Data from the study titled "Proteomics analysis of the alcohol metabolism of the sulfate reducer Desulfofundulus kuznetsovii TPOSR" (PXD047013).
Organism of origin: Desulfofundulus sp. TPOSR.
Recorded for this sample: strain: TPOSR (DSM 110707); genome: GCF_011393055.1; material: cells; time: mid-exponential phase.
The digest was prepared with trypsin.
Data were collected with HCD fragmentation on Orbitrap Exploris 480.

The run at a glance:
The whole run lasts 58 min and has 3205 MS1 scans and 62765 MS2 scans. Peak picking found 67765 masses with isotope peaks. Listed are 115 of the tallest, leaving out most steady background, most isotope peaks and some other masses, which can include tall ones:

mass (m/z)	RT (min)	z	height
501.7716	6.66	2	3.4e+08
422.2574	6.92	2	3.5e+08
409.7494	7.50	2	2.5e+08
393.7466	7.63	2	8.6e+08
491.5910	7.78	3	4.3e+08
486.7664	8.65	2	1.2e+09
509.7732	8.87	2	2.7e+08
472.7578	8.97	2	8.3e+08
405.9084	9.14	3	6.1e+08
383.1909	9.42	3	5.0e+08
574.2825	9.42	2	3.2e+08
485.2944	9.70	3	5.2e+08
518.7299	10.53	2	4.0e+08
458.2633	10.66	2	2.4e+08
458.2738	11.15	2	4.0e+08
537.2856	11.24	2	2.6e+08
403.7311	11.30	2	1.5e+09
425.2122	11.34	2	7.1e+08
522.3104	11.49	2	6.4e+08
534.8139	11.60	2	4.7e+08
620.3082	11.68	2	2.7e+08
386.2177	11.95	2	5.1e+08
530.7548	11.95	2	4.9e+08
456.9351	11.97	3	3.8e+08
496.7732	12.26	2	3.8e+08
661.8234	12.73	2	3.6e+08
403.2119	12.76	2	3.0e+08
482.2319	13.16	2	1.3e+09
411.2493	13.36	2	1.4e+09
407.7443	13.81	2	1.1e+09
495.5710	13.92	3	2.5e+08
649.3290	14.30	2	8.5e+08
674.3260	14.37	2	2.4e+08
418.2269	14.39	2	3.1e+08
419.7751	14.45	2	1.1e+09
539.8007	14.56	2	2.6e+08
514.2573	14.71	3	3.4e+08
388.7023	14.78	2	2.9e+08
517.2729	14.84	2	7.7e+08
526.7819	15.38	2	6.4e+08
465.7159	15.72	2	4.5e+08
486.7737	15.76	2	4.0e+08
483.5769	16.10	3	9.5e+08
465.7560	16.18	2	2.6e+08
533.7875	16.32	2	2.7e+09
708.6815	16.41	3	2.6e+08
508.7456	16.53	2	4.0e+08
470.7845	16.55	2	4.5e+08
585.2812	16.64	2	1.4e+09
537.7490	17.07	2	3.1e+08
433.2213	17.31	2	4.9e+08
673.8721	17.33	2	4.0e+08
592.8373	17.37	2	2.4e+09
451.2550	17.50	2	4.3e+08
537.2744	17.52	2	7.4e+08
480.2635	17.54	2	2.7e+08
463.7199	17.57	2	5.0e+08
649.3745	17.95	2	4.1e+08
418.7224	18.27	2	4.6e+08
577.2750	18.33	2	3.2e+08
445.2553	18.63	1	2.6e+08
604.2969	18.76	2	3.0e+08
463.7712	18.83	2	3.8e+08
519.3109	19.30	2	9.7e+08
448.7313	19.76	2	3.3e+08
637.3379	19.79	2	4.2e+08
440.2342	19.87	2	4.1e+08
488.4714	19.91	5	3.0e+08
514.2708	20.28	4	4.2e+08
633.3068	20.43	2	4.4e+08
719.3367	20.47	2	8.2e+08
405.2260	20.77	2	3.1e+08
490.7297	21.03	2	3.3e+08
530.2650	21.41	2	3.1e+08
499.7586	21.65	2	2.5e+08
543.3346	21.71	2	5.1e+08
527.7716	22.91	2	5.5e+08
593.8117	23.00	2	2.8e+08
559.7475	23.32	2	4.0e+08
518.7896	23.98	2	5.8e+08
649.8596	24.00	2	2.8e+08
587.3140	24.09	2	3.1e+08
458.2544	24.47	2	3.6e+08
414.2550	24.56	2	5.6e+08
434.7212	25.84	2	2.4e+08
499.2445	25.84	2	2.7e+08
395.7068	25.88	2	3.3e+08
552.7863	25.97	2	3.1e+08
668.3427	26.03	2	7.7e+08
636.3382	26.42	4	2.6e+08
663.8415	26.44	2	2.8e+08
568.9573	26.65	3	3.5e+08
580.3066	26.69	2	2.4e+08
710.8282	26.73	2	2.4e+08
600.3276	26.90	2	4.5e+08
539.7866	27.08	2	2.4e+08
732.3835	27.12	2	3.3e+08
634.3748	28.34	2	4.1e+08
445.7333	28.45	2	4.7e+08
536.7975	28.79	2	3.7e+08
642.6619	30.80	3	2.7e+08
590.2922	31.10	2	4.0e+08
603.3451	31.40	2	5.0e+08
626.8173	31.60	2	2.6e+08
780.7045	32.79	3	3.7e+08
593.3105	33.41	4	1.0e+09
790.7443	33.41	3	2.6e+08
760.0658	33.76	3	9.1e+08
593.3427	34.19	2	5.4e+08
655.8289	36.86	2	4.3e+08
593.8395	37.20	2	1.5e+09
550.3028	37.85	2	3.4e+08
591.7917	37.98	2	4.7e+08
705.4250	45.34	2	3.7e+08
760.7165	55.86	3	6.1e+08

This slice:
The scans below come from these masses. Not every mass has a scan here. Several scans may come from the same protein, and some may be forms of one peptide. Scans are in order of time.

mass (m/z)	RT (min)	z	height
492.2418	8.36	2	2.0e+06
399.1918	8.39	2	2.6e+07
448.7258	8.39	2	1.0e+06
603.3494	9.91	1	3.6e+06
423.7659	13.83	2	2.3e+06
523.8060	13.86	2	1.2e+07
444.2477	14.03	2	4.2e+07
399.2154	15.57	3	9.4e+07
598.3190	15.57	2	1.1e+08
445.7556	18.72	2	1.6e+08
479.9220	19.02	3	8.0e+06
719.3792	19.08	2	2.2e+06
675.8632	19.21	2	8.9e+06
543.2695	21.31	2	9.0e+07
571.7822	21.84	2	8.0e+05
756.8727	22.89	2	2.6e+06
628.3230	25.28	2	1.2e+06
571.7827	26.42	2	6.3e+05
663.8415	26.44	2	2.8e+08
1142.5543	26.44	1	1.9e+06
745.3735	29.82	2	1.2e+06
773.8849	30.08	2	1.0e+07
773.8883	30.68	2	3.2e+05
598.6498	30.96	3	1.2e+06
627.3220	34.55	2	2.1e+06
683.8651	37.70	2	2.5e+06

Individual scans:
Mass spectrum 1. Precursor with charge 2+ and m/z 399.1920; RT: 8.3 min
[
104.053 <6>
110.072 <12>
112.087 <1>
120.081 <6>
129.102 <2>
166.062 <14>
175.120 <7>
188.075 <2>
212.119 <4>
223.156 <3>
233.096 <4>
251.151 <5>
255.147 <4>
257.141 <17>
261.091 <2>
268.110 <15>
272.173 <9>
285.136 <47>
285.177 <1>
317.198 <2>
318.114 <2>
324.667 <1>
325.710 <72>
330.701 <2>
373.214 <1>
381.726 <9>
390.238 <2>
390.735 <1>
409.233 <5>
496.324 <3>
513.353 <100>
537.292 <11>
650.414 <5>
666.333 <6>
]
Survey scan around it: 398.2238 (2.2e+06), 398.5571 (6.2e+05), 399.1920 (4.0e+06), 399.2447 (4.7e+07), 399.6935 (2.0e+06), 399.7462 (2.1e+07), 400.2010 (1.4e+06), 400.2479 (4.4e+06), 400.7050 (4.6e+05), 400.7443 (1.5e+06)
Peak labels:
y(1) 175.120
y(3) 409.233
y(5) 537.292
y(6) 666.333
b(2) 261.091
b(3) 318.114
y(6)-H2O(2+) 324.667
a(2) 233.096
immonium M 104.053
immonium H 110.072
immonium R-NH3 112.087
First choice: MEGAPHR
Reliability: 55%
Next best: MEGAHPR (5%); another sequence or form (40%)
The order of two neighbouring residues is in doubt.

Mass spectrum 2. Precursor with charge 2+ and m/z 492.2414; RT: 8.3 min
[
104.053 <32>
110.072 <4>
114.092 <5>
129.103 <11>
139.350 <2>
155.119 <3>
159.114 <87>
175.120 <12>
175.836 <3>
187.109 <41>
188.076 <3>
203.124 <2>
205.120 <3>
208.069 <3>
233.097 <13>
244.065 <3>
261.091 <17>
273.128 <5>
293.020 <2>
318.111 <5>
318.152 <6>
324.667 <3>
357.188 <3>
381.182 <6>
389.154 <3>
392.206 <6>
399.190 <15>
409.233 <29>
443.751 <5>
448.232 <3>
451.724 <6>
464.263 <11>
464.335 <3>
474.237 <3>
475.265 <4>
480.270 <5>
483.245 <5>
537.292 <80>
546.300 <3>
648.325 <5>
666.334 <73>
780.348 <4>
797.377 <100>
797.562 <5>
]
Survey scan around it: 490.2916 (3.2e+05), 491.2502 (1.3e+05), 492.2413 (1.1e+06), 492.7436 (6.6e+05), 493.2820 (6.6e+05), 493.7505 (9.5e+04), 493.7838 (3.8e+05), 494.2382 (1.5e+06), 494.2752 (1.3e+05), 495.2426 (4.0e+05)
Peak labels:
y(1) 175.120
y(3) 409.233
y(4) 480.270
y(5) 537.292
y(6) 666.334
y(7) 797.377
y(7)(2+) 399.190
b(2) 187.109
b(3) 318.152
y(3)-NH3 392.206
y(6)-H2O 648.325
y(6)-H2O(2+) 324.667
y(7)-NH3 780.348
a(2) 159.114
internal-ME-CO 233.097
internal-ME 261.091
internal-MEG 318.111
internal-MEGA 389.154
immonium M 104.053
immonium H 110.072
First choice: SVMEGAPHR
Reliability: 99%

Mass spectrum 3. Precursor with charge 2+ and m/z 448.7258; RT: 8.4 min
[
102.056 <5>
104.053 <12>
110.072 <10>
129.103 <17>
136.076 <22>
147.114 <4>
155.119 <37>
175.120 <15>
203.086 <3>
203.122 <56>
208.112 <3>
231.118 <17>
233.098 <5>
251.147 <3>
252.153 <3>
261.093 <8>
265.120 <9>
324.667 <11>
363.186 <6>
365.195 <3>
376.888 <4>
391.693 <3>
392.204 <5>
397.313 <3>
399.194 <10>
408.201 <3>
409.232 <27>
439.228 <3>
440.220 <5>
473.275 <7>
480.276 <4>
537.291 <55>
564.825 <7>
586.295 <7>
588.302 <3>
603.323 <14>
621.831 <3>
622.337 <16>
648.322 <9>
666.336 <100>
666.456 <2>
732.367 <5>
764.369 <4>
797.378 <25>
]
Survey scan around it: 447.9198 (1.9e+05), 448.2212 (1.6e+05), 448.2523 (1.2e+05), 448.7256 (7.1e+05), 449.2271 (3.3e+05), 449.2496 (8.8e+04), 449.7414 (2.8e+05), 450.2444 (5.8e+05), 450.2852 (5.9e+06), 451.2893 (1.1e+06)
Relative to scan 2, this peptide measures about 87.03 Da lighter. Recurring here: that scan's y(1), y(3), y(4), y(5), y(6), y(7) and y(7)(2+). Shifted by that mass: that scan's b(3) to 231.118 (b(2) here).
Peak labels:
y(1) 175.120
y(3) 409.232
y(4) 480.276
y(5) 537.291
y(6) 666.336
y(7) 797.378
y(7)(2+) 399.194
b(2) 231.118
y(3)-NH3 392.204
y(6)-H2O 648.322
y(6)-H2O(2+) 324.667
a(2) 203.122
p-NH3(2+) 440.220
internal-ME-CO 233.098
internal-ME 261.093
immonium E 102.056
immonium M 104.053
immonium H 110.072
First choice: VMEGAPHR
Reliability: 99%

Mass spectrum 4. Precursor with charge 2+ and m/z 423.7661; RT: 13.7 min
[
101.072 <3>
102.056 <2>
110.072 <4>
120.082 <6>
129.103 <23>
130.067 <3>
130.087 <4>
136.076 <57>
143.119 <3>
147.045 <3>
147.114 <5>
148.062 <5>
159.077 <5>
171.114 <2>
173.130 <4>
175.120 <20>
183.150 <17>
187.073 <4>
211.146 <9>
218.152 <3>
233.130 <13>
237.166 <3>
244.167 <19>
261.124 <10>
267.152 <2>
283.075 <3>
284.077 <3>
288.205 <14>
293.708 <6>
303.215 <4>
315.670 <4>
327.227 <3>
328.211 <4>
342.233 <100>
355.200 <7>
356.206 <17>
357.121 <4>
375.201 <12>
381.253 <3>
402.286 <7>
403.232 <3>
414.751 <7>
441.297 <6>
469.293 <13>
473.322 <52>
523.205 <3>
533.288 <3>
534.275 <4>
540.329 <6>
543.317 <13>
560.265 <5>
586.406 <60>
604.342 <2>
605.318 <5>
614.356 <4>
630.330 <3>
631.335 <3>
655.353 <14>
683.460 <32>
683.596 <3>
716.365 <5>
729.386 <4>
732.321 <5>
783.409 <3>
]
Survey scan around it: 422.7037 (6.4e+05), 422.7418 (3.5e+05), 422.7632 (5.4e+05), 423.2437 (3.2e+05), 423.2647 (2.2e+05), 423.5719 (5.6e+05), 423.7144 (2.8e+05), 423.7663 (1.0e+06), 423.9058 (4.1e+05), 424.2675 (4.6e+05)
Peak labels:
y(1) 175.120
y(2) 303.215
y(3) 402.286
y(4) 473.322
y(4)(2+) 237.166
y(5) 586.406
y(5)(2+) 293.708
y(6) 683.460
y(6)(2+) 342.233
b(2) 261.124
a(2) 233.130
internal-AV-CO 143.119
internal-AV 171.114
internal-PL-CO 183.150
internal-PL 211.146
internal-PLAV 381.253
immonium Y 136.076
First choice: YPLAVKR
Reliability: 99%

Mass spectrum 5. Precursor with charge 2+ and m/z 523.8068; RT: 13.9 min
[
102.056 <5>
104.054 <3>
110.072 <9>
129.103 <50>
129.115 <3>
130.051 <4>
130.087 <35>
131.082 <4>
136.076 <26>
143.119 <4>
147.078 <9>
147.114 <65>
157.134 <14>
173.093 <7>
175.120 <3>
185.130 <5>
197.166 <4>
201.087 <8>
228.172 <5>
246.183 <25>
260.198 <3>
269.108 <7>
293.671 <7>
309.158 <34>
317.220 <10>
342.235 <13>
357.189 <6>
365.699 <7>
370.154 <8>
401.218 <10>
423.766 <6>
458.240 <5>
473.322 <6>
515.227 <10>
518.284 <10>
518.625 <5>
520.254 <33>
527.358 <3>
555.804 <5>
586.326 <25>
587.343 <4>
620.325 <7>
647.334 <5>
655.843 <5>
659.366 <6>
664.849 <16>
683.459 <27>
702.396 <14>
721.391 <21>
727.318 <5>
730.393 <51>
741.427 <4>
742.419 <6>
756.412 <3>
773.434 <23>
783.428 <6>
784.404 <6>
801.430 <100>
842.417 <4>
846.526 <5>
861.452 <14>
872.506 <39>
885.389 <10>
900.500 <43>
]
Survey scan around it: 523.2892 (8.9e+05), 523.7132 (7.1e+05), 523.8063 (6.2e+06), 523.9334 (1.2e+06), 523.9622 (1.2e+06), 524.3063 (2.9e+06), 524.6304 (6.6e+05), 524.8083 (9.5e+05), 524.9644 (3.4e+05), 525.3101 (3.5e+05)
Peak labels:
y(1) 147.114
y(2) 246.183
y(3) 317.220
y(5) 527.358
b(3) 357.189
b(4) 520.254
b(5)(2+) 309.158
b(6) 730.393
b(6)(2+) 365.699
b(7) 801.430
b(7)(2+) 401.218
b(8) 900.500
y(1)-H2O 129.103
y(1)-NH3 130.087
y(2)-H2O 228.172
b(7)-NH3 784.404
a(1) 129.115
a(6) 702.396
a(7) 773.434
a(8) 872.506
internal-LA-CO 157.134
internal-AE-CO 173.093
internal-LA 185.130
internal-AE 201.087
immonium E 102.056
immonium Y 136.076
First choice: RAEYPLAVK
Reliability: 99%

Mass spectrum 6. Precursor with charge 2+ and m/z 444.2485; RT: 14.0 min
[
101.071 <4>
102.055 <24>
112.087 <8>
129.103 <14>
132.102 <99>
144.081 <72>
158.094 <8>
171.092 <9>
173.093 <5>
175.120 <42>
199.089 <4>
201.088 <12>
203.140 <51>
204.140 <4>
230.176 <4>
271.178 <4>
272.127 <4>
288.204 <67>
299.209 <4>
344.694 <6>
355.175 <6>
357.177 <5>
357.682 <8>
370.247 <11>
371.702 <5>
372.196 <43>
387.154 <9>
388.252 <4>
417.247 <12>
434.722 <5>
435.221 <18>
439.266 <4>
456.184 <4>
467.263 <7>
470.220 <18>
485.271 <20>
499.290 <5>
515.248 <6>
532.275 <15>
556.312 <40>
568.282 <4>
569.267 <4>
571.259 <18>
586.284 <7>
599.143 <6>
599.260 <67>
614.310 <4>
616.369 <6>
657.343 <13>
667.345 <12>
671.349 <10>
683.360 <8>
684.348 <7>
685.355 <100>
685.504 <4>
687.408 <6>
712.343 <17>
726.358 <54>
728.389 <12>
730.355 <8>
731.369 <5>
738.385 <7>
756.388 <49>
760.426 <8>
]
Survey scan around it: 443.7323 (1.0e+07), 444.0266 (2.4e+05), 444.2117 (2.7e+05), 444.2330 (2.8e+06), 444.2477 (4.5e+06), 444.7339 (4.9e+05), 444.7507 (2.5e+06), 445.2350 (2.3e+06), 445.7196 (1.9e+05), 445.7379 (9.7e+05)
Peak labels:
y(1) 132.102
y(2) 203.140
b(3) 299.209
b(4) 370.247
b(5) 485.271
b(6) 556.312
b(7) 685.355
b(8) 756.388
b(5)-H2O 467.263
b(7)-H2O 667.345
b(8)-H2O 738.385
internal-AEA 272.127
internal-AVAD 357.177
internal-ADAE 387.154
immonium E 102.055
First choice: KAVADAEAL
Reliability: 99%

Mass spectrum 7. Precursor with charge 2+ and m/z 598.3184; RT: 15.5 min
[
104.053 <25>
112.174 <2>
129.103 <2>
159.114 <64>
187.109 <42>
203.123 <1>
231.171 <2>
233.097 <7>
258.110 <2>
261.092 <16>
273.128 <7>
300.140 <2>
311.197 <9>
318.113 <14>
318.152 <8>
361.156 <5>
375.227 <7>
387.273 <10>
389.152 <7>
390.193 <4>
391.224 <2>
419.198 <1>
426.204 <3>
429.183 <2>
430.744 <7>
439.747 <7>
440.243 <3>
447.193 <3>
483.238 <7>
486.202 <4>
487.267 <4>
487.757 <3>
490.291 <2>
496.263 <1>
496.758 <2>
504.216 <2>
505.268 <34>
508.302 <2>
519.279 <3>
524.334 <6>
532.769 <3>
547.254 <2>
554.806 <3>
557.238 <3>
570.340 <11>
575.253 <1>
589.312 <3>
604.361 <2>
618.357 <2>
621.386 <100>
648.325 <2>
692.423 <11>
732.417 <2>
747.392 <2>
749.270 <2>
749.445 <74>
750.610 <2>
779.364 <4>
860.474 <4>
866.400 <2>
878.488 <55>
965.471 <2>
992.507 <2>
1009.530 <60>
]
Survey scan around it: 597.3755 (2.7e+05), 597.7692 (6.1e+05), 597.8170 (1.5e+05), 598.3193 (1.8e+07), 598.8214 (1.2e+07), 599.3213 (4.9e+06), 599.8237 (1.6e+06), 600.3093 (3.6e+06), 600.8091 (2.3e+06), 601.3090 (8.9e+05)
Against scan 2, this peptide measures about 212.15 Da heavier. Shared peaks include scan 2's b(2) and b(3). Moved by the same mass: scan 2's y(1) to 387.273 (y(3) here), y(3) to 621.386 (y(5) here), y(4) to 692.423 (y(6) here), y(5) to 749.445 (y(7) here), y(6) to 878.488 (y(8) here).
Peak labels:
y(2) 231.171
y(3) 387.273
y(4) 524.334
y(5) 621.386
y(5)(2+) 311.197
y(6) 692.423
y(7) 749.445
y(7)(2+) 375.227
y(8) 878.488
y(8)(2+) 439.747
y(9) 1009.530
y(9)(2+) 505.268
y(10)(2+) 554.806
b(2) 187.109
b(3) 318.152
b(4) 447.193
b(5) 504.216
b(6) 575.253
b(9) 965.471
b(9)(2+) 483.238
b(10)(2+) 532.769
y(5)-NH3 604.361
y(7)-NH3 732.417
y(8)-H2O 860.474
y(8)-H2O(2+) 430.744
y(9)-NH3 992.507
y(9)-H2O(2+) 496.263
y(9)-NH3(2+) 496.758
b(3)-H2O 300.140
b(4)-H2O 429.183
b(5)-H2O 486.202
b(6)-H2O 557.238
a(2) 159.114
a(4) 419.198
a(6) 547.254
p-H2O(2+) 589.312
internal-ME-CO 233.097
internal-EGA 258.110
internal-ME 261.092
internal-MEG 318.113
internal-MEGA 389.152
internal-PHR 391.224
internal-PHRV 490.291
immonium M 104.053
First choice: SVMEGAPHRVL
Reliability: 99%

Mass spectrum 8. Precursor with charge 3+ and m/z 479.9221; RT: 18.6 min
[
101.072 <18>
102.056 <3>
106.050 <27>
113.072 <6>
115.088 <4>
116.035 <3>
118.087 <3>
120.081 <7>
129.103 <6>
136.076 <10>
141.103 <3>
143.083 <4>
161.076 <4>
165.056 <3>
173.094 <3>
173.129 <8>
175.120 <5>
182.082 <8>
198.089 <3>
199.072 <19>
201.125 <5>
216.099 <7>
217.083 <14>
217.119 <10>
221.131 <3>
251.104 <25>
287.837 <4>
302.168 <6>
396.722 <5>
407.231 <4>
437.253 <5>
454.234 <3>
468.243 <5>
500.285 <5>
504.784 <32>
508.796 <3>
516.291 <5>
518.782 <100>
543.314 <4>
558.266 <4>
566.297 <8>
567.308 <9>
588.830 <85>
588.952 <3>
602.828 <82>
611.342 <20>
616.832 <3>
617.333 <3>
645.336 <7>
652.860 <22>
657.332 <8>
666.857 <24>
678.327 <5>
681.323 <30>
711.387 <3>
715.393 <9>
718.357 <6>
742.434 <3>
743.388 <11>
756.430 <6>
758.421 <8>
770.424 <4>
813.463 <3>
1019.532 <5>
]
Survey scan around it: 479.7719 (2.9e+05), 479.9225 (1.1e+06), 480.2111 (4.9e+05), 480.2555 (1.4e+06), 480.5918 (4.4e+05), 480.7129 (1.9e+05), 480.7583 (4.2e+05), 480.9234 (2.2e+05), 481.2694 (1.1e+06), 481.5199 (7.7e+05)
Peak labels:
y(1) 106.050
b(7)(2+) 396.722
b(9)(2+) 518.782
b(10)(2+) 567.308
b(11)(2+) 602.828
b(12)(2+) 666.857
y(2)-H2O 216.099
y(2)-NH3 217.083
y(11)-NH3(2+) 616.832
b(9)-NH3 1019.532
a(2) 161.076
immonium Q 101.072
immonium F 120.081
y(11)-NH3(2+)+i 617.333
First choice: GMPRPRPPFPAQS
Reliability: 90%

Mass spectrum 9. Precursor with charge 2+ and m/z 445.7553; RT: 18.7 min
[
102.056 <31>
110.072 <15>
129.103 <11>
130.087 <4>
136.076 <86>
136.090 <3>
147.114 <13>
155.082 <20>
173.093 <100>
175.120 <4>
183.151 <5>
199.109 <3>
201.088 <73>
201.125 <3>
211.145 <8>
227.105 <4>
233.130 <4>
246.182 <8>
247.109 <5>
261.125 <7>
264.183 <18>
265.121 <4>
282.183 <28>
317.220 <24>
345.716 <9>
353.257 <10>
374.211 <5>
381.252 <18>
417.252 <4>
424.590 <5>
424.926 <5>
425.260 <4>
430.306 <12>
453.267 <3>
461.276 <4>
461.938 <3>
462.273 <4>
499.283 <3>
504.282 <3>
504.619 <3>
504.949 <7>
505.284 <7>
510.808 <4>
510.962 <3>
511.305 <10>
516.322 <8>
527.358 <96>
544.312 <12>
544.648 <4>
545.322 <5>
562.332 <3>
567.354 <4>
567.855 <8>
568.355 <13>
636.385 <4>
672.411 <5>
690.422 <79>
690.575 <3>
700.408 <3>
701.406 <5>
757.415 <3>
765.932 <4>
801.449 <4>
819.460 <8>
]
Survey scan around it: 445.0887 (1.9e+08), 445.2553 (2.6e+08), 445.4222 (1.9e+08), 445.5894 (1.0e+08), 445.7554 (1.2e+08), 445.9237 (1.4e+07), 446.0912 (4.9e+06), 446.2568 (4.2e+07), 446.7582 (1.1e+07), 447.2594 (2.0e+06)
Against scan 5, this peptide measures about 156.10 Da lighter. Recurring here: scan 5's y(1), y(2), y(3) and y(5). Moved by the same mass: that scan's b(3) to 201.088 (b(2) here).
Peak labels:
y(1) 147.114
y(2) 246.182
y(3) 317.220
y(4) 430.306
y(5) 527.358
y(5)(2+) 264.183
y(6) 690.422
y(6)(2+) 345.716
y(7) 819.460
b(2) 201.088
y(1)-H2O 129.103
y(1)-NH3 130.087
y(7)-H2O 801.449
a(2) 173.093
internal-PL-CO 183.151
internal-PL 211.145
internal-YP-CO 233.130
internal-YP 261.125
internal-PLA 282.183
internal-YPL 374.211
internal-PLAV 381.252
immonium E 102.056
immonium Y 136.076
First choice: AEYPLAVK
Reliability: 99%

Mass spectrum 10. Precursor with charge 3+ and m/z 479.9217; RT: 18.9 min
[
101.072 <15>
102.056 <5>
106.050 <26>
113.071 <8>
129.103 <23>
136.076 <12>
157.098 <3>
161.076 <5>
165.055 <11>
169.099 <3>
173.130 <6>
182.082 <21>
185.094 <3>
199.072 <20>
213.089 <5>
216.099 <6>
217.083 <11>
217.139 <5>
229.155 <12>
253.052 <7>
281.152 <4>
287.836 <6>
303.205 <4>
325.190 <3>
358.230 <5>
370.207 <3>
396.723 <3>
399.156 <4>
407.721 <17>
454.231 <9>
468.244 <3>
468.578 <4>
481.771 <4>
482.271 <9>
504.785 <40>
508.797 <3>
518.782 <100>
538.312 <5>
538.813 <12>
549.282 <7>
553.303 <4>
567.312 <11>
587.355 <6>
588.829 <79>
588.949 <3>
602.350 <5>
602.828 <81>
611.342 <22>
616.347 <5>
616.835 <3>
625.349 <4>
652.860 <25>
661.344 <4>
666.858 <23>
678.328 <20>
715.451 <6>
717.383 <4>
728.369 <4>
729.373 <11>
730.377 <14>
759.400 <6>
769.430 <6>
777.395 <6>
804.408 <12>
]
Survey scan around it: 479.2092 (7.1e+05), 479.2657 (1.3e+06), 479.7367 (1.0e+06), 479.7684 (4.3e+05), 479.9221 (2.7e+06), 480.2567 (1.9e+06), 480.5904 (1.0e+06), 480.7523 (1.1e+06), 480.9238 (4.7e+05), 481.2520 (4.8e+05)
Same precursor as scan 8 and at about the same time. The peaks in common include scan 8's b(7)(2+), b(9)(2+), b(10)(2+), b(11)(2+), b(12)(2+) and y(1).
Peak labels:
y(1) 106.050
y(11)(2+) 625.349
b(7)(2+) 396.723
b(9)(2+) 518.782
b(10)(2+) 567.312
b(11)(2+) 602.828
b(12)(2+) 666.858
y(2)-H2O 216.099
y(2)-NH3 217.083
y(11)-H2O(2+) 616.347
y(11)-NH3(2+) 616.835
a(2) 161.076
immonium Q 101.072
First choice: GMPRPRPPFPAQS
Reliability: 99%

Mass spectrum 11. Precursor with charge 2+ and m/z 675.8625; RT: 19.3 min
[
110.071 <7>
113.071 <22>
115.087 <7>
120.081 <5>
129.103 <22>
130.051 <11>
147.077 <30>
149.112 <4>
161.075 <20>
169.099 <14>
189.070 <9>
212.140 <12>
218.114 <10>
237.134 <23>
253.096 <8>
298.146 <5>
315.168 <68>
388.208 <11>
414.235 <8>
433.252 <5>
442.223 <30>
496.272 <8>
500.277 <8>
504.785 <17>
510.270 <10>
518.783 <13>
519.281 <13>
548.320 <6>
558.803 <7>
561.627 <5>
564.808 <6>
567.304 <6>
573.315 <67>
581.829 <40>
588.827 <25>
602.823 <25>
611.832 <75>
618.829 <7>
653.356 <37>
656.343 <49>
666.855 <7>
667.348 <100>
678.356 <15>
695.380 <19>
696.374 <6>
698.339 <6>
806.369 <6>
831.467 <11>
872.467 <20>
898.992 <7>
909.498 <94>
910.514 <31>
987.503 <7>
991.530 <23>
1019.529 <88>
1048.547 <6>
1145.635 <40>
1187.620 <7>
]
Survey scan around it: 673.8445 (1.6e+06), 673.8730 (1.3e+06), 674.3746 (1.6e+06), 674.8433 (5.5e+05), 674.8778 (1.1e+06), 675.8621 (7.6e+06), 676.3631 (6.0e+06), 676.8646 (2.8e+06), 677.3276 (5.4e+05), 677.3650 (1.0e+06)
Against scan 10, the neutral mass is about 87.03 Da lighter. Shared peaks include that scan's b(9)(2+), b(10)(2+) and b(11)(2+). Shifted by that mass, divided by the ion's charge: that scan's y(11)(2+) to 581.829 (y(10)(2+) here).
Peak labels:
y(1) 147.077
y(2) 218.114
y(3) 315.168
y(6) 656.343
y(8) 909.498
y(10)(2+) 581.829
b(2) 189.070
b(4) 442.223
b(6) 695.380
b(9)(2+) 518.783
b(10)(2+) 567.304
b(11)(2+) 602.823
y(1)-NH3 130.051
y(10)-NH3 1145.635
y(10)-NH3(2+) 573.315
b(6)-NH3 678.356
b(7)-NH3(2+) 388.208
b(8)-NH3 872.467
b(9)-NH3 1019.529
b(9)-NH3(2+) 510.270
b(11)-NH3 1187.620
a(2) 161.075
p-H2O(2+) 666.855
p-NH3(2+) 667.348
internal-PA 169.099
immonium F 120.081
b(9)(2+)+i 519.281
First choice: GMPRPRPPFPAQ
Reliability: 99%

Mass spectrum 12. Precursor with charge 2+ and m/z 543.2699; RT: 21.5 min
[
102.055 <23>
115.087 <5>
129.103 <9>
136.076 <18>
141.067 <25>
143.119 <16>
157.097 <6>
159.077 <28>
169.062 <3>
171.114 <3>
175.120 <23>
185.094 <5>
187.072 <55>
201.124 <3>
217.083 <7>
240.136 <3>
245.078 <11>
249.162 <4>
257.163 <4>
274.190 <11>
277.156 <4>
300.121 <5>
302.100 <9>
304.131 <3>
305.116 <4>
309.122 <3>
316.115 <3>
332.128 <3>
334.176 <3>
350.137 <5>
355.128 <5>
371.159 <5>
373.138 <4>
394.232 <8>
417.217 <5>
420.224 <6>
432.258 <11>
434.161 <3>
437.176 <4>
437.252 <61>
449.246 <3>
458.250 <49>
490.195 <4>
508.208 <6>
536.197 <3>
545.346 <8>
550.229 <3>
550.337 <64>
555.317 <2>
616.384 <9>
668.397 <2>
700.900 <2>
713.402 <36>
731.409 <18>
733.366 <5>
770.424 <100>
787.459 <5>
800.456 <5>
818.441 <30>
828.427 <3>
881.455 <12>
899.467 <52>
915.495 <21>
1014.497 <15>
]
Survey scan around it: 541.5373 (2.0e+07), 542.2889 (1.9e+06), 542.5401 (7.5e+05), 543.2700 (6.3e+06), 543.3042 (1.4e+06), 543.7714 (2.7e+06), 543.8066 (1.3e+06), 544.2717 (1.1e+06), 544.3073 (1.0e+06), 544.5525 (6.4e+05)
Peak labels:
y(1) 175.120
y(2) 274.190
y(3) 437.252
y(4) 550.337
y(5) 713.402
y(6) 770.424
y(7) 899.467
y(8) 1014.497
b(2) 187.072
b(3) 316.115
b(4) 373.138
b(5) 536.197
y(2)-NH3 257.163
y(3)-NH3 420.224
y(7)-H2O 881.455
b(2)-H2O 169.062
b(4)-H2O 355.128
a(2) 159.077
a(5) 508.208
internal-DE-CO 217.083
internal-DE 245.078
internal-YI-CO 249.162
internal-YI 277.156
internal-DEG 302.100
internal-EGY-H2O 332.128
internal-GYI 334.176
internal-EGY 350.137
immonium E 102.055
immonium Y 136.076
First choice: ADEGYIYVR
Reliability: 99%

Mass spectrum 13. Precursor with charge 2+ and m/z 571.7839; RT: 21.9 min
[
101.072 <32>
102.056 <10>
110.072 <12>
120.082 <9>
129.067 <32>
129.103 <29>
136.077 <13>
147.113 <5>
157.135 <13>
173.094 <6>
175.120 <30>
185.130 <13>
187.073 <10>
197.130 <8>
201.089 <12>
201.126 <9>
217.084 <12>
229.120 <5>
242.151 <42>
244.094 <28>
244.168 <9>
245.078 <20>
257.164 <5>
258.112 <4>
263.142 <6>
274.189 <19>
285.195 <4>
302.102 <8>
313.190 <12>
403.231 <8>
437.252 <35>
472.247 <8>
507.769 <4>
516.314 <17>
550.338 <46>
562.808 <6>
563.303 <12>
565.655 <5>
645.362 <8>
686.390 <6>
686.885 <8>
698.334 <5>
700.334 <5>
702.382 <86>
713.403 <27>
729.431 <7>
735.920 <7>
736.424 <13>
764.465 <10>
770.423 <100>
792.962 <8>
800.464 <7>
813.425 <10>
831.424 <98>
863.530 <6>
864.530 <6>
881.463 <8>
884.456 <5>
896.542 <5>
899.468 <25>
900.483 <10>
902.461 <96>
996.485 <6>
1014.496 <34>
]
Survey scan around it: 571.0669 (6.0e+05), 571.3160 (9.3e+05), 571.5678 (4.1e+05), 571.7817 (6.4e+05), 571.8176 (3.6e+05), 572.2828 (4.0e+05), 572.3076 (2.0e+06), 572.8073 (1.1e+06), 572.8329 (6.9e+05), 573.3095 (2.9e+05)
Against scan 12, this peptide measures about 57.03 Da heavier. The peaks in common include scan 12's y(1), y(2), y(3), y(4), y(5), y(6), y(7) and y(8). Shifted by that mass: scan 12's b(2) to 244.094 (b(3) here).
Peak labels:
y(1) 175.120
y(2) 274.189
y(3) 437.252
y(4) 550.338
y(5) 713.403
y(6) 770.423
y(7) 899.468
y(8) 1014.496
b(2) 129.067
b(3) 244.094
y(2)-NH3 257.164
y(7)-H2O 881.463
y(8)-H2O 996.485
a(2) 101.072
internal-DEG 302.102
immonium E 102.056
immonium Y 136.077
First choice: GADEGYIYVR
Reliability: 90%

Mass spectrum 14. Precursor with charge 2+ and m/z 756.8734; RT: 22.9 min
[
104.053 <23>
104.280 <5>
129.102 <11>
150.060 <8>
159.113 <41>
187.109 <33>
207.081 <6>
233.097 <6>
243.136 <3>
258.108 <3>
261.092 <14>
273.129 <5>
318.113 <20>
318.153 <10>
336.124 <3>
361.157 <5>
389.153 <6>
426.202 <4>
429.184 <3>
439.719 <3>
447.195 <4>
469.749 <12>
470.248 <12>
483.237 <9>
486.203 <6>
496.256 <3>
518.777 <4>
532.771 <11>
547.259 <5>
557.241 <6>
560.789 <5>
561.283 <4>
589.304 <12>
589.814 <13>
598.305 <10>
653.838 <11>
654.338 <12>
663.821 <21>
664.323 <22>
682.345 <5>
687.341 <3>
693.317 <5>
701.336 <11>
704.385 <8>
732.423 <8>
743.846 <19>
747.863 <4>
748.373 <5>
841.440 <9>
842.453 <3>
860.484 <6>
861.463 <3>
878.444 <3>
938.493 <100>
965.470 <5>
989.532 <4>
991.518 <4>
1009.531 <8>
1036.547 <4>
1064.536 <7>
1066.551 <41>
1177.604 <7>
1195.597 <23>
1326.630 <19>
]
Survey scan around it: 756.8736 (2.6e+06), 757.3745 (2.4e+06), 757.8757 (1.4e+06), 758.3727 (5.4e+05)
Compared with scan 7, the neutral mass is about 317.11 Da heavier. Recurring here: scan 7's b(2), b(3), b(4), b(9), b(9)(2+) and b(10)(2+). Shifted by that mass, divided by the ion's charge: scan 7's y(3) to 704.385 (y(6) here), y(4) to 841.440 (y(7) here), y(5) to 938.493 (y(8) here), y(5)(2+) to 469.749 (y(8)(2+) here), y(6) to 1009.531 (y(9) here).
Peak labels:
y(1) 150.060
y(2) 207.081
y(3) 336.124
y(6) 704.385
y(7) 841.440
y(8) 938.493
y(8)(2+) 469.749
y(9) 1009.531
y(10) 1066.551
y(11) 1195.597
y(11)(2+) 598.305
y(12) 1326.630
y(12)(2+) 663.821
b(2) 187.109
b(3) 318.153
b(4) 447.195
b(9) 965.470
b(9)(2+) 483.237
b(10) 1064.536
b(10)(2+) 532.771
b(12)(2+) 653.838
b(13)(2+) 682.345
y(3)-H2O 318.113
y(9)-H2O 991.518
y(9)-H2O(2+) 496.256
b(4)-H2O 429.184
b(5)-H2O 486.203
b(6)-H2O 557.241
a(2) 159.113
a(10) 1036.547
p-H2O(2+) 747.863
internal-ME-CO 233.097
internal-LE 243.136
internal-EGA 258.108
internal-ME 261.092
internal-MEGA 389.153
internal-PHRVLE 732.423
immonium M 104.053
y(8)(2+)+i 470.248
b(12)(2+)+i 654.338
y(12)(2+)+i 664.323
First choice: SVMEGAPHRVLEGM
Reliability: 99%

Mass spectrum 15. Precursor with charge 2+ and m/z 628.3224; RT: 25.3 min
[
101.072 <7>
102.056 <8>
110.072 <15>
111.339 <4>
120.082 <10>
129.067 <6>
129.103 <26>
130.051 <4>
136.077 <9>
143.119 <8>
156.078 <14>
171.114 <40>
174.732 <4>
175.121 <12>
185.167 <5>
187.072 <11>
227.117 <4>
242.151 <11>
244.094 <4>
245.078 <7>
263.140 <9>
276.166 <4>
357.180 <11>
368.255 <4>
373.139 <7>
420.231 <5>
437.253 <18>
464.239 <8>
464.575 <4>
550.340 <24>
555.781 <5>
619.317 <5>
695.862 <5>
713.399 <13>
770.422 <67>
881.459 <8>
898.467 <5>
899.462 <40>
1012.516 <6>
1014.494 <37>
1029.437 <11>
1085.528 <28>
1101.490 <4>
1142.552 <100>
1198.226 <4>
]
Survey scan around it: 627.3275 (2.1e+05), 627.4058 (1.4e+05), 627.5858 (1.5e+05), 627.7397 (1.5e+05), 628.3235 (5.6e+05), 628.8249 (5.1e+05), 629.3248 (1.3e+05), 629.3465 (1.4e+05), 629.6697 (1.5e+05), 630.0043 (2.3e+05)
Relative to scan 13, the neutral mass is about 113.08 Da heavier. Shared peaks include scan 13's y(1), y(3), y(4), y(5), y(6), y(7) and y(8). Shifted by that mass: scan 13's b(3) to 357.180 (b(4) here).
Peak labels:
y(1) 175.121
y(3) 437.253
y(4) 550.340
y(5) 713.399
y(6) 770.422
y(7) 899.462
y(8) 1014.494
y(9) 1085.528
y(10) 1142.552
b(2) 171.114
b(3) 242.151
b(4) 357.180
y(3)-NH3 420.231
y(7)-H2O 881.459
a(2) 143.119
p-H2O(2+) 619.317
internal-GA-CO 101.072
internal-GA 129.067
internal-AD 187.072
internal-GAD 244.094
internal-DE 245.078
internal-YV 263.140
internal-GADE 373.139
immonium E 102.056
immonium Y 136.077
First choice: IGADEGYIYVR
Reliability: 99%

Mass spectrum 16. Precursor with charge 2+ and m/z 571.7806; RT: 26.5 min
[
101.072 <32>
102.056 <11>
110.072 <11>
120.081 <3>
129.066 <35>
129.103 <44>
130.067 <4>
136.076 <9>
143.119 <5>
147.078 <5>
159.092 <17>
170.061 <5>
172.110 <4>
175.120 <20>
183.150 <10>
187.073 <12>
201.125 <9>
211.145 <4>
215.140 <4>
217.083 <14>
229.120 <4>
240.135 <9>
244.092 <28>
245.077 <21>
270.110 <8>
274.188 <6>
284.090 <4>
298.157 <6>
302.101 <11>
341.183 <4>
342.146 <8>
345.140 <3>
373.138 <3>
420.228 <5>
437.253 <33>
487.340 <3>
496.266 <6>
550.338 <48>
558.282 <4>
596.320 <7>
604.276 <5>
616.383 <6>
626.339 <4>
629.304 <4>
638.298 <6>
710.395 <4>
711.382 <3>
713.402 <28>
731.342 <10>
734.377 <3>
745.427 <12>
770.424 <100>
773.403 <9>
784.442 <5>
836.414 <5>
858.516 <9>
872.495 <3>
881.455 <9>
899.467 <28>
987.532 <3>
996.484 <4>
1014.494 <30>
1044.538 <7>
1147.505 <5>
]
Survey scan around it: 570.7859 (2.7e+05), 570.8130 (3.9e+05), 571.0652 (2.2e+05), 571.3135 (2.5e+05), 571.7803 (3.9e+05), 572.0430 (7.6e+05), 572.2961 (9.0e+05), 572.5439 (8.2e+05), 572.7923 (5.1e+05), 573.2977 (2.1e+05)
The same precursor as scan 13, but 5 min later. The peaks in common include that scan's y(1), y(2), y(3), y(4), y(5), y(6), y(7) and y(8).
Peak labels:
y(1) 175.120
y(2) 274.188
y(3) 437.253
y(4) 550.338
y(5) 713.402
y(6) 770.424
y(7) 899.467
y(8) 1014.494
b(2) 129.066
b(3) 244.092
b(4) 373.138
y(3)-NH3 420.228
y(7)-H2O 881.455
y(8)-H2O 996.484
a(2) 101.072
a(4) 345.140
internal-AD 187.073
internal-DE-CO 217.083
internal-DE 245.077
internal-DEG-H2O 284.090
internal-DEG 302.101
immonium E 102.056
immonium Y 136.076
First choice: GADEGYIYVR
Reliability: 99%

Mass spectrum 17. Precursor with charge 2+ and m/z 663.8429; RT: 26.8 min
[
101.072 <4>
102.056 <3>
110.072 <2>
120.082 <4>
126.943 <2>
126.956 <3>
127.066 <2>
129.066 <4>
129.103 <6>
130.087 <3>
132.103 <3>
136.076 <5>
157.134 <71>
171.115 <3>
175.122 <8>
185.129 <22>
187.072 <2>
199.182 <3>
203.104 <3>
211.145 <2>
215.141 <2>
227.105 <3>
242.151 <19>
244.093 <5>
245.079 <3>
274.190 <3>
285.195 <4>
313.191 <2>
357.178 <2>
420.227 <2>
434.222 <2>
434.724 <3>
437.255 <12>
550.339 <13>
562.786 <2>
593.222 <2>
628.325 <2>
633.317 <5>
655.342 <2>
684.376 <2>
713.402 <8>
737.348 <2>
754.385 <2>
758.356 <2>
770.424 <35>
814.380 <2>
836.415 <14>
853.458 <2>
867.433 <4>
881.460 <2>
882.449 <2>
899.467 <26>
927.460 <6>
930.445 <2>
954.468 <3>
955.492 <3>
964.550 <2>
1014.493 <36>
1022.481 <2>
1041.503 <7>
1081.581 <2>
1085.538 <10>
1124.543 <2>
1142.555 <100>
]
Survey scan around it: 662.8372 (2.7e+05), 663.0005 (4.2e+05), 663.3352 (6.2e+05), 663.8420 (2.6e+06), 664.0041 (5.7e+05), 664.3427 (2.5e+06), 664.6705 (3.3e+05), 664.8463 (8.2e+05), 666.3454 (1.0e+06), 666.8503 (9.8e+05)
Relative to scan 15, the neutral mass is about 71.04 Da heavier. Shared peaks include that scan's y(3), y(4), y(5), y(6), y(7), y(8), y(9) and y(10). Moved by the same mass: that scan's b(2) to 242.151 (b(3) here), b(3) to 313.191 (b(4) here).
Peak labels:
y(1) 175.122
y(2) 274.190
y(3) 437.255
y(4) 550.339
y(5) 713.402
y(6) 770.424
y(7) 899.467
y(8) 1014.493
y(9) 1085.538
y(10) 1142.555
y(11)(2+) 628.325
b(2) 185.129
b(3) 242.151
b(4) 313.191
y(3)-NH3 420.227
y(7)-H2O 881.460
y(7)-NH3 882.449
y(10)-H2O 1124.543
a(2) 157.134
a(4) 285.195
internal-GA-CO 101.072
internal-GA 129.066
internal-IG 171.115
internal-AD 187.072
internal-GAD 244.093
internal-DE 245.079
internal-IGAD 357.178
immonium E 102.056
immonium Y 136.076
First choice: AIGADEGYIYVR
Reliability: 99%

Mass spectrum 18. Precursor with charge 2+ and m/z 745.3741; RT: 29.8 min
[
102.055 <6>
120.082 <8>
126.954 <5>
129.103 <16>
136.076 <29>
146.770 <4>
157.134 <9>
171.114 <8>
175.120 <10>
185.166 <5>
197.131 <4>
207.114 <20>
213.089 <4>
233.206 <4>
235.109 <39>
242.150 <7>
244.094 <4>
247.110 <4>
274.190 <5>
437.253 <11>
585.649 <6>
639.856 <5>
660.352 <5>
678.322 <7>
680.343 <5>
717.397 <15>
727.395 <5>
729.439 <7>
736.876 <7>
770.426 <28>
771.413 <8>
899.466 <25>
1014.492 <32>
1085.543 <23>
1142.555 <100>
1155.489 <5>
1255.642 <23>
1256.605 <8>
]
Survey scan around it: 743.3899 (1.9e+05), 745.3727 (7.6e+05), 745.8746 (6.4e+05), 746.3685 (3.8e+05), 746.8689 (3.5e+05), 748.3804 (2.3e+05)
Compared with scan 17, this peptide measures about 163.06 Da heavier. Recurring here: that scan's y(1), y(2), y(3), y(6), y(7), y(8), y(9) and y(10).
Peak labels:
y(1) 175.120
y(2) 274.190
y(3) 437.253
y(6) 770.426
y(7) 899.466
y(8) 1014.492
y(9) 1085.543
y(10) 1142.555
y(11) 1255.642
b(2) 235.109
a(2) 207.114
internal-IG 171.114
internal-AIG 242.150
internal-GAD 244.094
immonium E 102.055
immonium Y 136.076
First choice: YAIGADEGYIYVR
Reliability: 99%

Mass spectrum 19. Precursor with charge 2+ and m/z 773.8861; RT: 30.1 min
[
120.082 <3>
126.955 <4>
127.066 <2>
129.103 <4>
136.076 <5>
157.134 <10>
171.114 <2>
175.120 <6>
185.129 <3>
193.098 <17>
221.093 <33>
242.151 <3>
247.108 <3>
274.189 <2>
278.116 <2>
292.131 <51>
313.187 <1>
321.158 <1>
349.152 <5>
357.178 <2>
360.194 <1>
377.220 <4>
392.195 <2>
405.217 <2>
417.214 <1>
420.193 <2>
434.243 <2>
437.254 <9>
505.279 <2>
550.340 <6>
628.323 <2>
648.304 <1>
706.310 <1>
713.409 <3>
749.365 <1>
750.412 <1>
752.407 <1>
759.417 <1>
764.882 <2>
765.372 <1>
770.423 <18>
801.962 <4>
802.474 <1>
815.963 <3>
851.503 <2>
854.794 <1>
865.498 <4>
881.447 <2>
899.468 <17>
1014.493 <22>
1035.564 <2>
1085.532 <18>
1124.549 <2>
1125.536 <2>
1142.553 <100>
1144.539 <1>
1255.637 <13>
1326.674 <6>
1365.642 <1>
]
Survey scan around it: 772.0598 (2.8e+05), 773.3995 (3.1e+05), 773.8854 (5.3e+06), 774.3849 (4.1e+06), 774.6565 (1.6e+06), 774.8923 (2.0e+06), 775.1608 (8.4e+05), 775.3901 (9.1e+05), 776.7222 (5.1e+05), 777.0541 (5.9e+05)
Relative to scan 18, the neutral mass is about 57.02 Da heavier. Shared peaks include that scan's y(2), y(3), y(6), y(7), y(8), y(9), y(10) and y(11). Moved by the same mass: that scan's b(2) to 292.131 (b(3) here).
Peak labels:
y(1) 175.120
y(2) 274.189
y(3) 437.254
y(4) 550.340
y(6) 770.423
y(7) 899.468
y(8) 1014.493
y(9) 1085.532
y(10) 1142.553
y(11) 1255.637
y(11)(2+) 628.323
y(12) 1326.674
b(2) 221.093
b(3) 292.131
b(4) 405.217
b(7) 648.304
y(10)-H2O 1124.549
y(10)-NH3 1125.536
a(2) 193.098
a(4) 377.220
p-H2O(2+) 764.882
p-NH3(2+) 765.372
internal-AI-CO 157.134
internal-IG 171.114
internal-AI 185.129
internal-AIG 242.151
internal-AIGA 313.187
internal-IGAD 357.178
immonium Y 136.076
First choice: GYAIGADEGYIYVR
Reliability: 99%

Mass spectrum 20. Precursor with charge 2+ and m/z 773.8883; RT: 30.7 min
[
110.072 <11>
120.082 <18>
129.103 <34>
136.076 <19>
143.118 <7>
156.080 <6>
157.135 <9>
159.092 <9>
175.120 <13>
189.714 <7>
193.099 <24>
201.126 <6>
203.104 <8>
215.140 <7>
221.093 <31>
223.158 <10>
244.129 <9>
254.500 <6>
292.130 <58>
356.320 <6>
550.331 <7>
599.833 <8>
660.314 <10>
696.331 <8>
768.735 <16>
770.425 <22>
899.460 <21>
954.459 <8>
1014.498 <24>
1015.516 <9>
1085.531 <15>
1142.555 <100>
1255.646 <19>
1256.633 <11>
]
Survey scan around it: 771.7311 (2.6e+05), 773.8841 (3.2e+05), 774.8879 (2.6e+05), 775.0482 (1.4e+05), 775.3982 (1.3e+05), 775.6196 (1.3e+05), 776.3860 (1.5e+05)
The same precursor as scan 19. Shared peaks include that scan's b(3), y(1), y(6), y(7), y(8), y(9), y(10) and y(11).
Peak labels:
y(1) 175.120
y(6) 770.425
y(7) 899.460
y(8) 1014.498
y(9) 1085.531
y(10) 1142.555
y(11) 1255.646
b(2) 221.093
b(3) 292.130
a(2) 193.099
immonium Y 136.076
First choice: GYAIGADEGYIYVR
Reliability: 99%

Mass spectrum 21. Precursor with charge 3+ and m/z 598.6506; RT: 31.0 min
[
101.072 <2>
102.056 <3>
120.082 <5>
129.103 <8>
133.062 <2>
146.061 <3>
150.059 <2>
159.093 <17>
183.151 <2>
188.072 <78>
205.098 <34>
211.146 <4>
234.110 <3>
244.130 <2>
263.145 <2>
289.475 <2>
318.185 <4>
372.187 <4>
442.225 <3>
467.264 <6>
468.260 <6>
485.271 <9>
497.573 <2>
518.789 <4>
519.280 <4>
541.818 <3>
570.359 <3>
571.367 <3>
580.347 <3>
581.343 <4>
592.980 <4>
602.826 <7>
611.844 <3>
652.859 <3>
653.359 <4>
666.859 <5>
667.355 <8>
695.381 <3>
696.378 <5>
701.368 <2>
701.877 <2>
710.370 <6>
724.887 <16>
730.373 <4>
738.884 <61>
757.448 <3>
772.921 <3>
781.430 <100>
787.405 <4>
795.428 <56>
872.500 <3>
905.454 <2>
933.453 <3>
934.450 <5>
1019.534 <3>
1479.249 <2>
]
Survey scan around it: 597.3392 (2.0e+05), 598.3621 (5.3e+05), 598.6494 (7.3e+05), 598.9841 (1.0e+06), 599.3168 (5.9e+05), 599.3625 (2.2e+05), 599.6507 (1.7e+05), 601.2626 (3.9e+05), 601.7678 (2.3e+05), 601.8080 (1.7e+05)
Compared with scan 11, the neutral mass is about 443.22 Da heavier. The peaks in common include scan 11's b(4), b(6) and b(11)(2+).
Peak labels:
y(1) 205.098
y(2) 318.185
y(8) 905.454
b(4) 442.225
b(6) 695.381
b(11)(2+) 602.826
b(12)(2+) 666.859
b(13)(2+) 710.370
b(14)(2+) 738.884
b(15)(2+) 795.428
b(9)-NH3 1019.534
b(13)-H2O(2+) 701.368
b(14)-NH3(2+) 730.373
p-NH3(3+) 592.980
immonium Q 101.072
immonium F 120.082
immonium W 159.093
b(12)(2+)+i 667.355
First choice: GMPRPRPPFPAQSGLW
Reliability: 99%

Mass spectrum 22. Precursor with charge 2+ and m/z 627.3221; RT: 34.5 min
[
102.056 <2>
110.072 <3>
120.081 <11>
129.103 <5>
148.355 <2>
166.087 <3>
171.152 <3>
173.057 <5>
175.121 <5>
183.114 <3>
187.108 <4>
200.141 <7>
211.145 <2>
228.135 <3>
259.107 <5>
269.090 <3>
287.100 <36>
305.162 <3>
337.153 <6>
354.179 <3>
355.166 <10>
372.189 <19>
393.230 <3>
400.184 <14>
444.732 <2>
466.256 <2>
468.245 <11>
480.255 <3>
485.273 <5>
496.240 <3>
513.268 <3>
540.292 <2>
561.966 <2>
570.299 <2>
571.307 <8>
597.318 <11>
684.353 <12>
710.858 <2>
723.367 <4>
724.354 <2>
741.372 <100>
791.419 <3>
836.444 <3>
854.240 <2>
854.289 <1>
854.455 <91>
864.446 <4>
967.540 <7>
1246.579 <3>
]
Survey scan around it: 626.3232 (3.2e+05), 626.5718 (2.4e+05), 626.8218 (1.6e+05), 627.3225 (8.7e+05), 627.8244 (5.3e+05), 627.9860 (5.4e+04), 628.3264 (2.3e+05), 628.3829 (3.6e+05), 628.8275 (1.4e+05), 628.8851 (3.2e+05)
Peak labels:
y(1) 175.121
y(3) 393.230
y(4) 540.292
y(5) 597.318
y(6) 684.353
y(7) 741.372
y(8) 854.455
y(9) 967.540
b(2) 173.057
b(3) 287.100
b(4) 400.184
b(5) 513.268
b(6) 570.299
y(2)-NH3 305.162
y(7)-H2O 723.367
y(7)-NH3 724.354
y(8)-H2O 836.444
b(3)-H2O 269.090
b(5)-NH3 496.240
a(3) 259.107
a(4) 372.189
a(5) 485.273
internal-NI-CO 200.141
internal-NI 228.135
immonium F 120.081
First choice: GDNILGSGFAFR
Reliability: 99%

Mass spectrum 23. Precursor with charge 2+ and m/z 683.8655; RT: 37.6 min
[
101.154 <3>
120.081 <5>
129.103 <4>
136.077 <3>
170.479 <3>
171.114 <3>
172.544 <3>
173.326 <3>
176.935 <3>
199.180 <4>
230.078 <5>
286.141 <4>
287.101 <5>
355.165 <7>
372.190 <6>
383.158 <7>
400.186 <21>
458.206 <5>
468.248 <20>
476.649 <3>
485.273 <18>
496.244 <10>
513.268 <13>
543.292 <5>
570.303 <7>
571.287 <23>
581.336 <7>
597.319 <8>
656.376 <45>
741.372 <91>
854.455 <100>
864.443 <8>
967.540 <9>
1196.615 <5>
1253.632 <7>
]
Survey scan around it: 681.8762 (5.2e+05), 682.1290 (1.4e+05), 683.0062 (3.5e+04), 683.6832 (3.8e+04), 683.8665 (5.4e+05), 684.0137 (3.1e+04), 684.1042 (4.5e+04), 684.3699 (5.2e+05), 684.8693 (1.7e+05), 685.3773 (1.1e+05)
Compared with scan 22, the neutral mass is about 113.09 Da heavier. The peaks in common include scan 22's y(5), y(7), y(8) and y(9). Shifted by that mass: scan 22's b(2) to 286.141 (b(3) here), b(3) to 400.186 (b(4) here), b(4) to 513.268 (b(5) here).
Peak labels:
y(5) 597.319
y(7) 741.372
y(8) 854.455
y(9) 967.540
y(11) 1196.615
y(12) 1253.632
b(2) 171.114
b(3) 286.141
b(4) 400.186
b(5) 513.268
b(4)-NH3 383.158
b(5)-NH3 496.244
a(4) 372.190
a(5) 485.273
internal-DN 230.078
internal-GDN 287.101
immonium F 120.081
First choice: LGDNILGSGFAFR
Reliability: 99%

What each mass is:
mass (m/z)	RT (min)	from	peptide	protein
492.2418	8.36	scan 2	SVMEGAPHR	NADH-quinone oxidoreductase subunit F (A0A1M6KRM0)
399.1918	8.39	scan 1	MEGAPHR (uncertain)	NADH-quinone oxidoreductase subunit F (A0A1M6KRM0), if the peptide is right
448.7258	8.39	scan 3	VMEGAPHR	NADH-quinone oxidoreductase subunit F (A0A1M6KRM0)
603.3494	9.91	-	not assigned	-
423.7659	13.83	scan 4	YPLAVKR	NADH-quinone oxidoreductase subunit F (A0A1M6KRM0)
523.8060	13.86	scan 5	RAEYPLAVK	NADH-quinone oxidoreductase subunit F (A0A1M6KRM0)
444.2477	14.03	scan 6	KAVADAEAL	NADH-quinone oxidoreductase subunit F (A0A1M6KRM0)
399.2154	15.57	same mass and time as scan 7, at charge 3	SVMEGAPHRVL	NADH-quinone oxidoreductase subunit F (A0A1M6KRM0)
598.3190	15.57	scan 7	SVMEGAPHRVL	NADH-quinone oxidoreductase subunit F (A0A1M6KRM0)
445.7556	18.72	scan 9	AEYPLAVK	NADH-quinone oxidoreductase subunit F (A0A1M6KRM0)
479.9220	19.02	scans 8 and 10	GMPRPRPPFPAQS	NADH-quinone oxidoreductase subunit F (A0A1M6KRM0)
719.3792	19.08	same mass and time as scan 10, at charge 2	GMPRPRPPFPAQS	NADH-quinone oxidoreductase subunit F (A0A1M6KRM0)
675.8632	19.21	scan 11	GMPRPRPPFPAQ	NADH-quinone oxidoreductase subunit F (A0A1M6KRM0)
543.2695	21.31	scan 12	ADEGYIYVR	NADH-quinone oxidoreductase subunit F (A0A1M6KRM0)
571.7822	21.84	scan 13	GADEGYIYVR	NADH-quinone oxidoreductase subunit F (A0A1M6KRM0)
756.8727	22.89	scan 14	SVMEGAPHRVLEGM	NADH-quinone oxidoreductase subunit F (A0A1M6KRM0)
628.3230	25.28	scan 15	IGADEGYIYVR	NADH-quinone oxidoreductase subunit F (A0A1M6KRM0)
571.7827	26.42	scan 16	GADEGYIYVR	NADH-quinone oxidoreductase subunit F (A0A1M6KRM0)
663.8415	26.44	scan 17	AIGADEGYIYVR	NADH-quinone oxidoreductase subunit F (A0A1M6KRM0)
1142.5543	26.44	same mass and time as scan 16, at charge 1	GADEGYIYVR	NADH-quinone oxidoreductase subunit F (A0A1M6KRM0)
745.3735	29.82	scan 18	YAIGADEGYIYVR	NADH-quinone oxidoreductase subunit F (A0A1M6KRM0)
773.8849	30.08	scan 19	GYAIGADEGYIYVR	NADH-quinone oxidoreductase subunit F (A0A1M6KRM0)
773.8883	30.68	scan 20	GYAIGADEGYIYVR	NADH-quinone oxidoreductase subunit F (A0A1M6KRM0)
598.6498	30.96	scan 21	GMPRPRPPFPAQSGLW	NADH-quinone oxidoreductase subunit F (A0A1M6KRM0)
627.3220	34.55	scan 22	GDNILGSGFAFR	NADH-quinone oxidoreductase subunit F (A0A1M6KRM0)
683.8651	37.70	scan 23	LGDNILGSGFAFR	NADH-quinone oxidoreductase subunit F (A0A1M6KRM0)

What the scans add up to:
- Scans 2, 3, 4, 5, 6, 7, 8, 9, 10, 11, 12, 13, 14, 15, 16, 17, 18, 19, 20, 21, 22 and 23: 19 peptides of NADH-quinone oxidoreductase subunit F (SAMN02745219_02957, A0A1M6KRM0, Desulfofundulus thermosubterraneus). These scans cover residues 236-249, 253-275, 278-286, 289-301 and 328-343 of its 626 residues. Scan 1 may belong here too.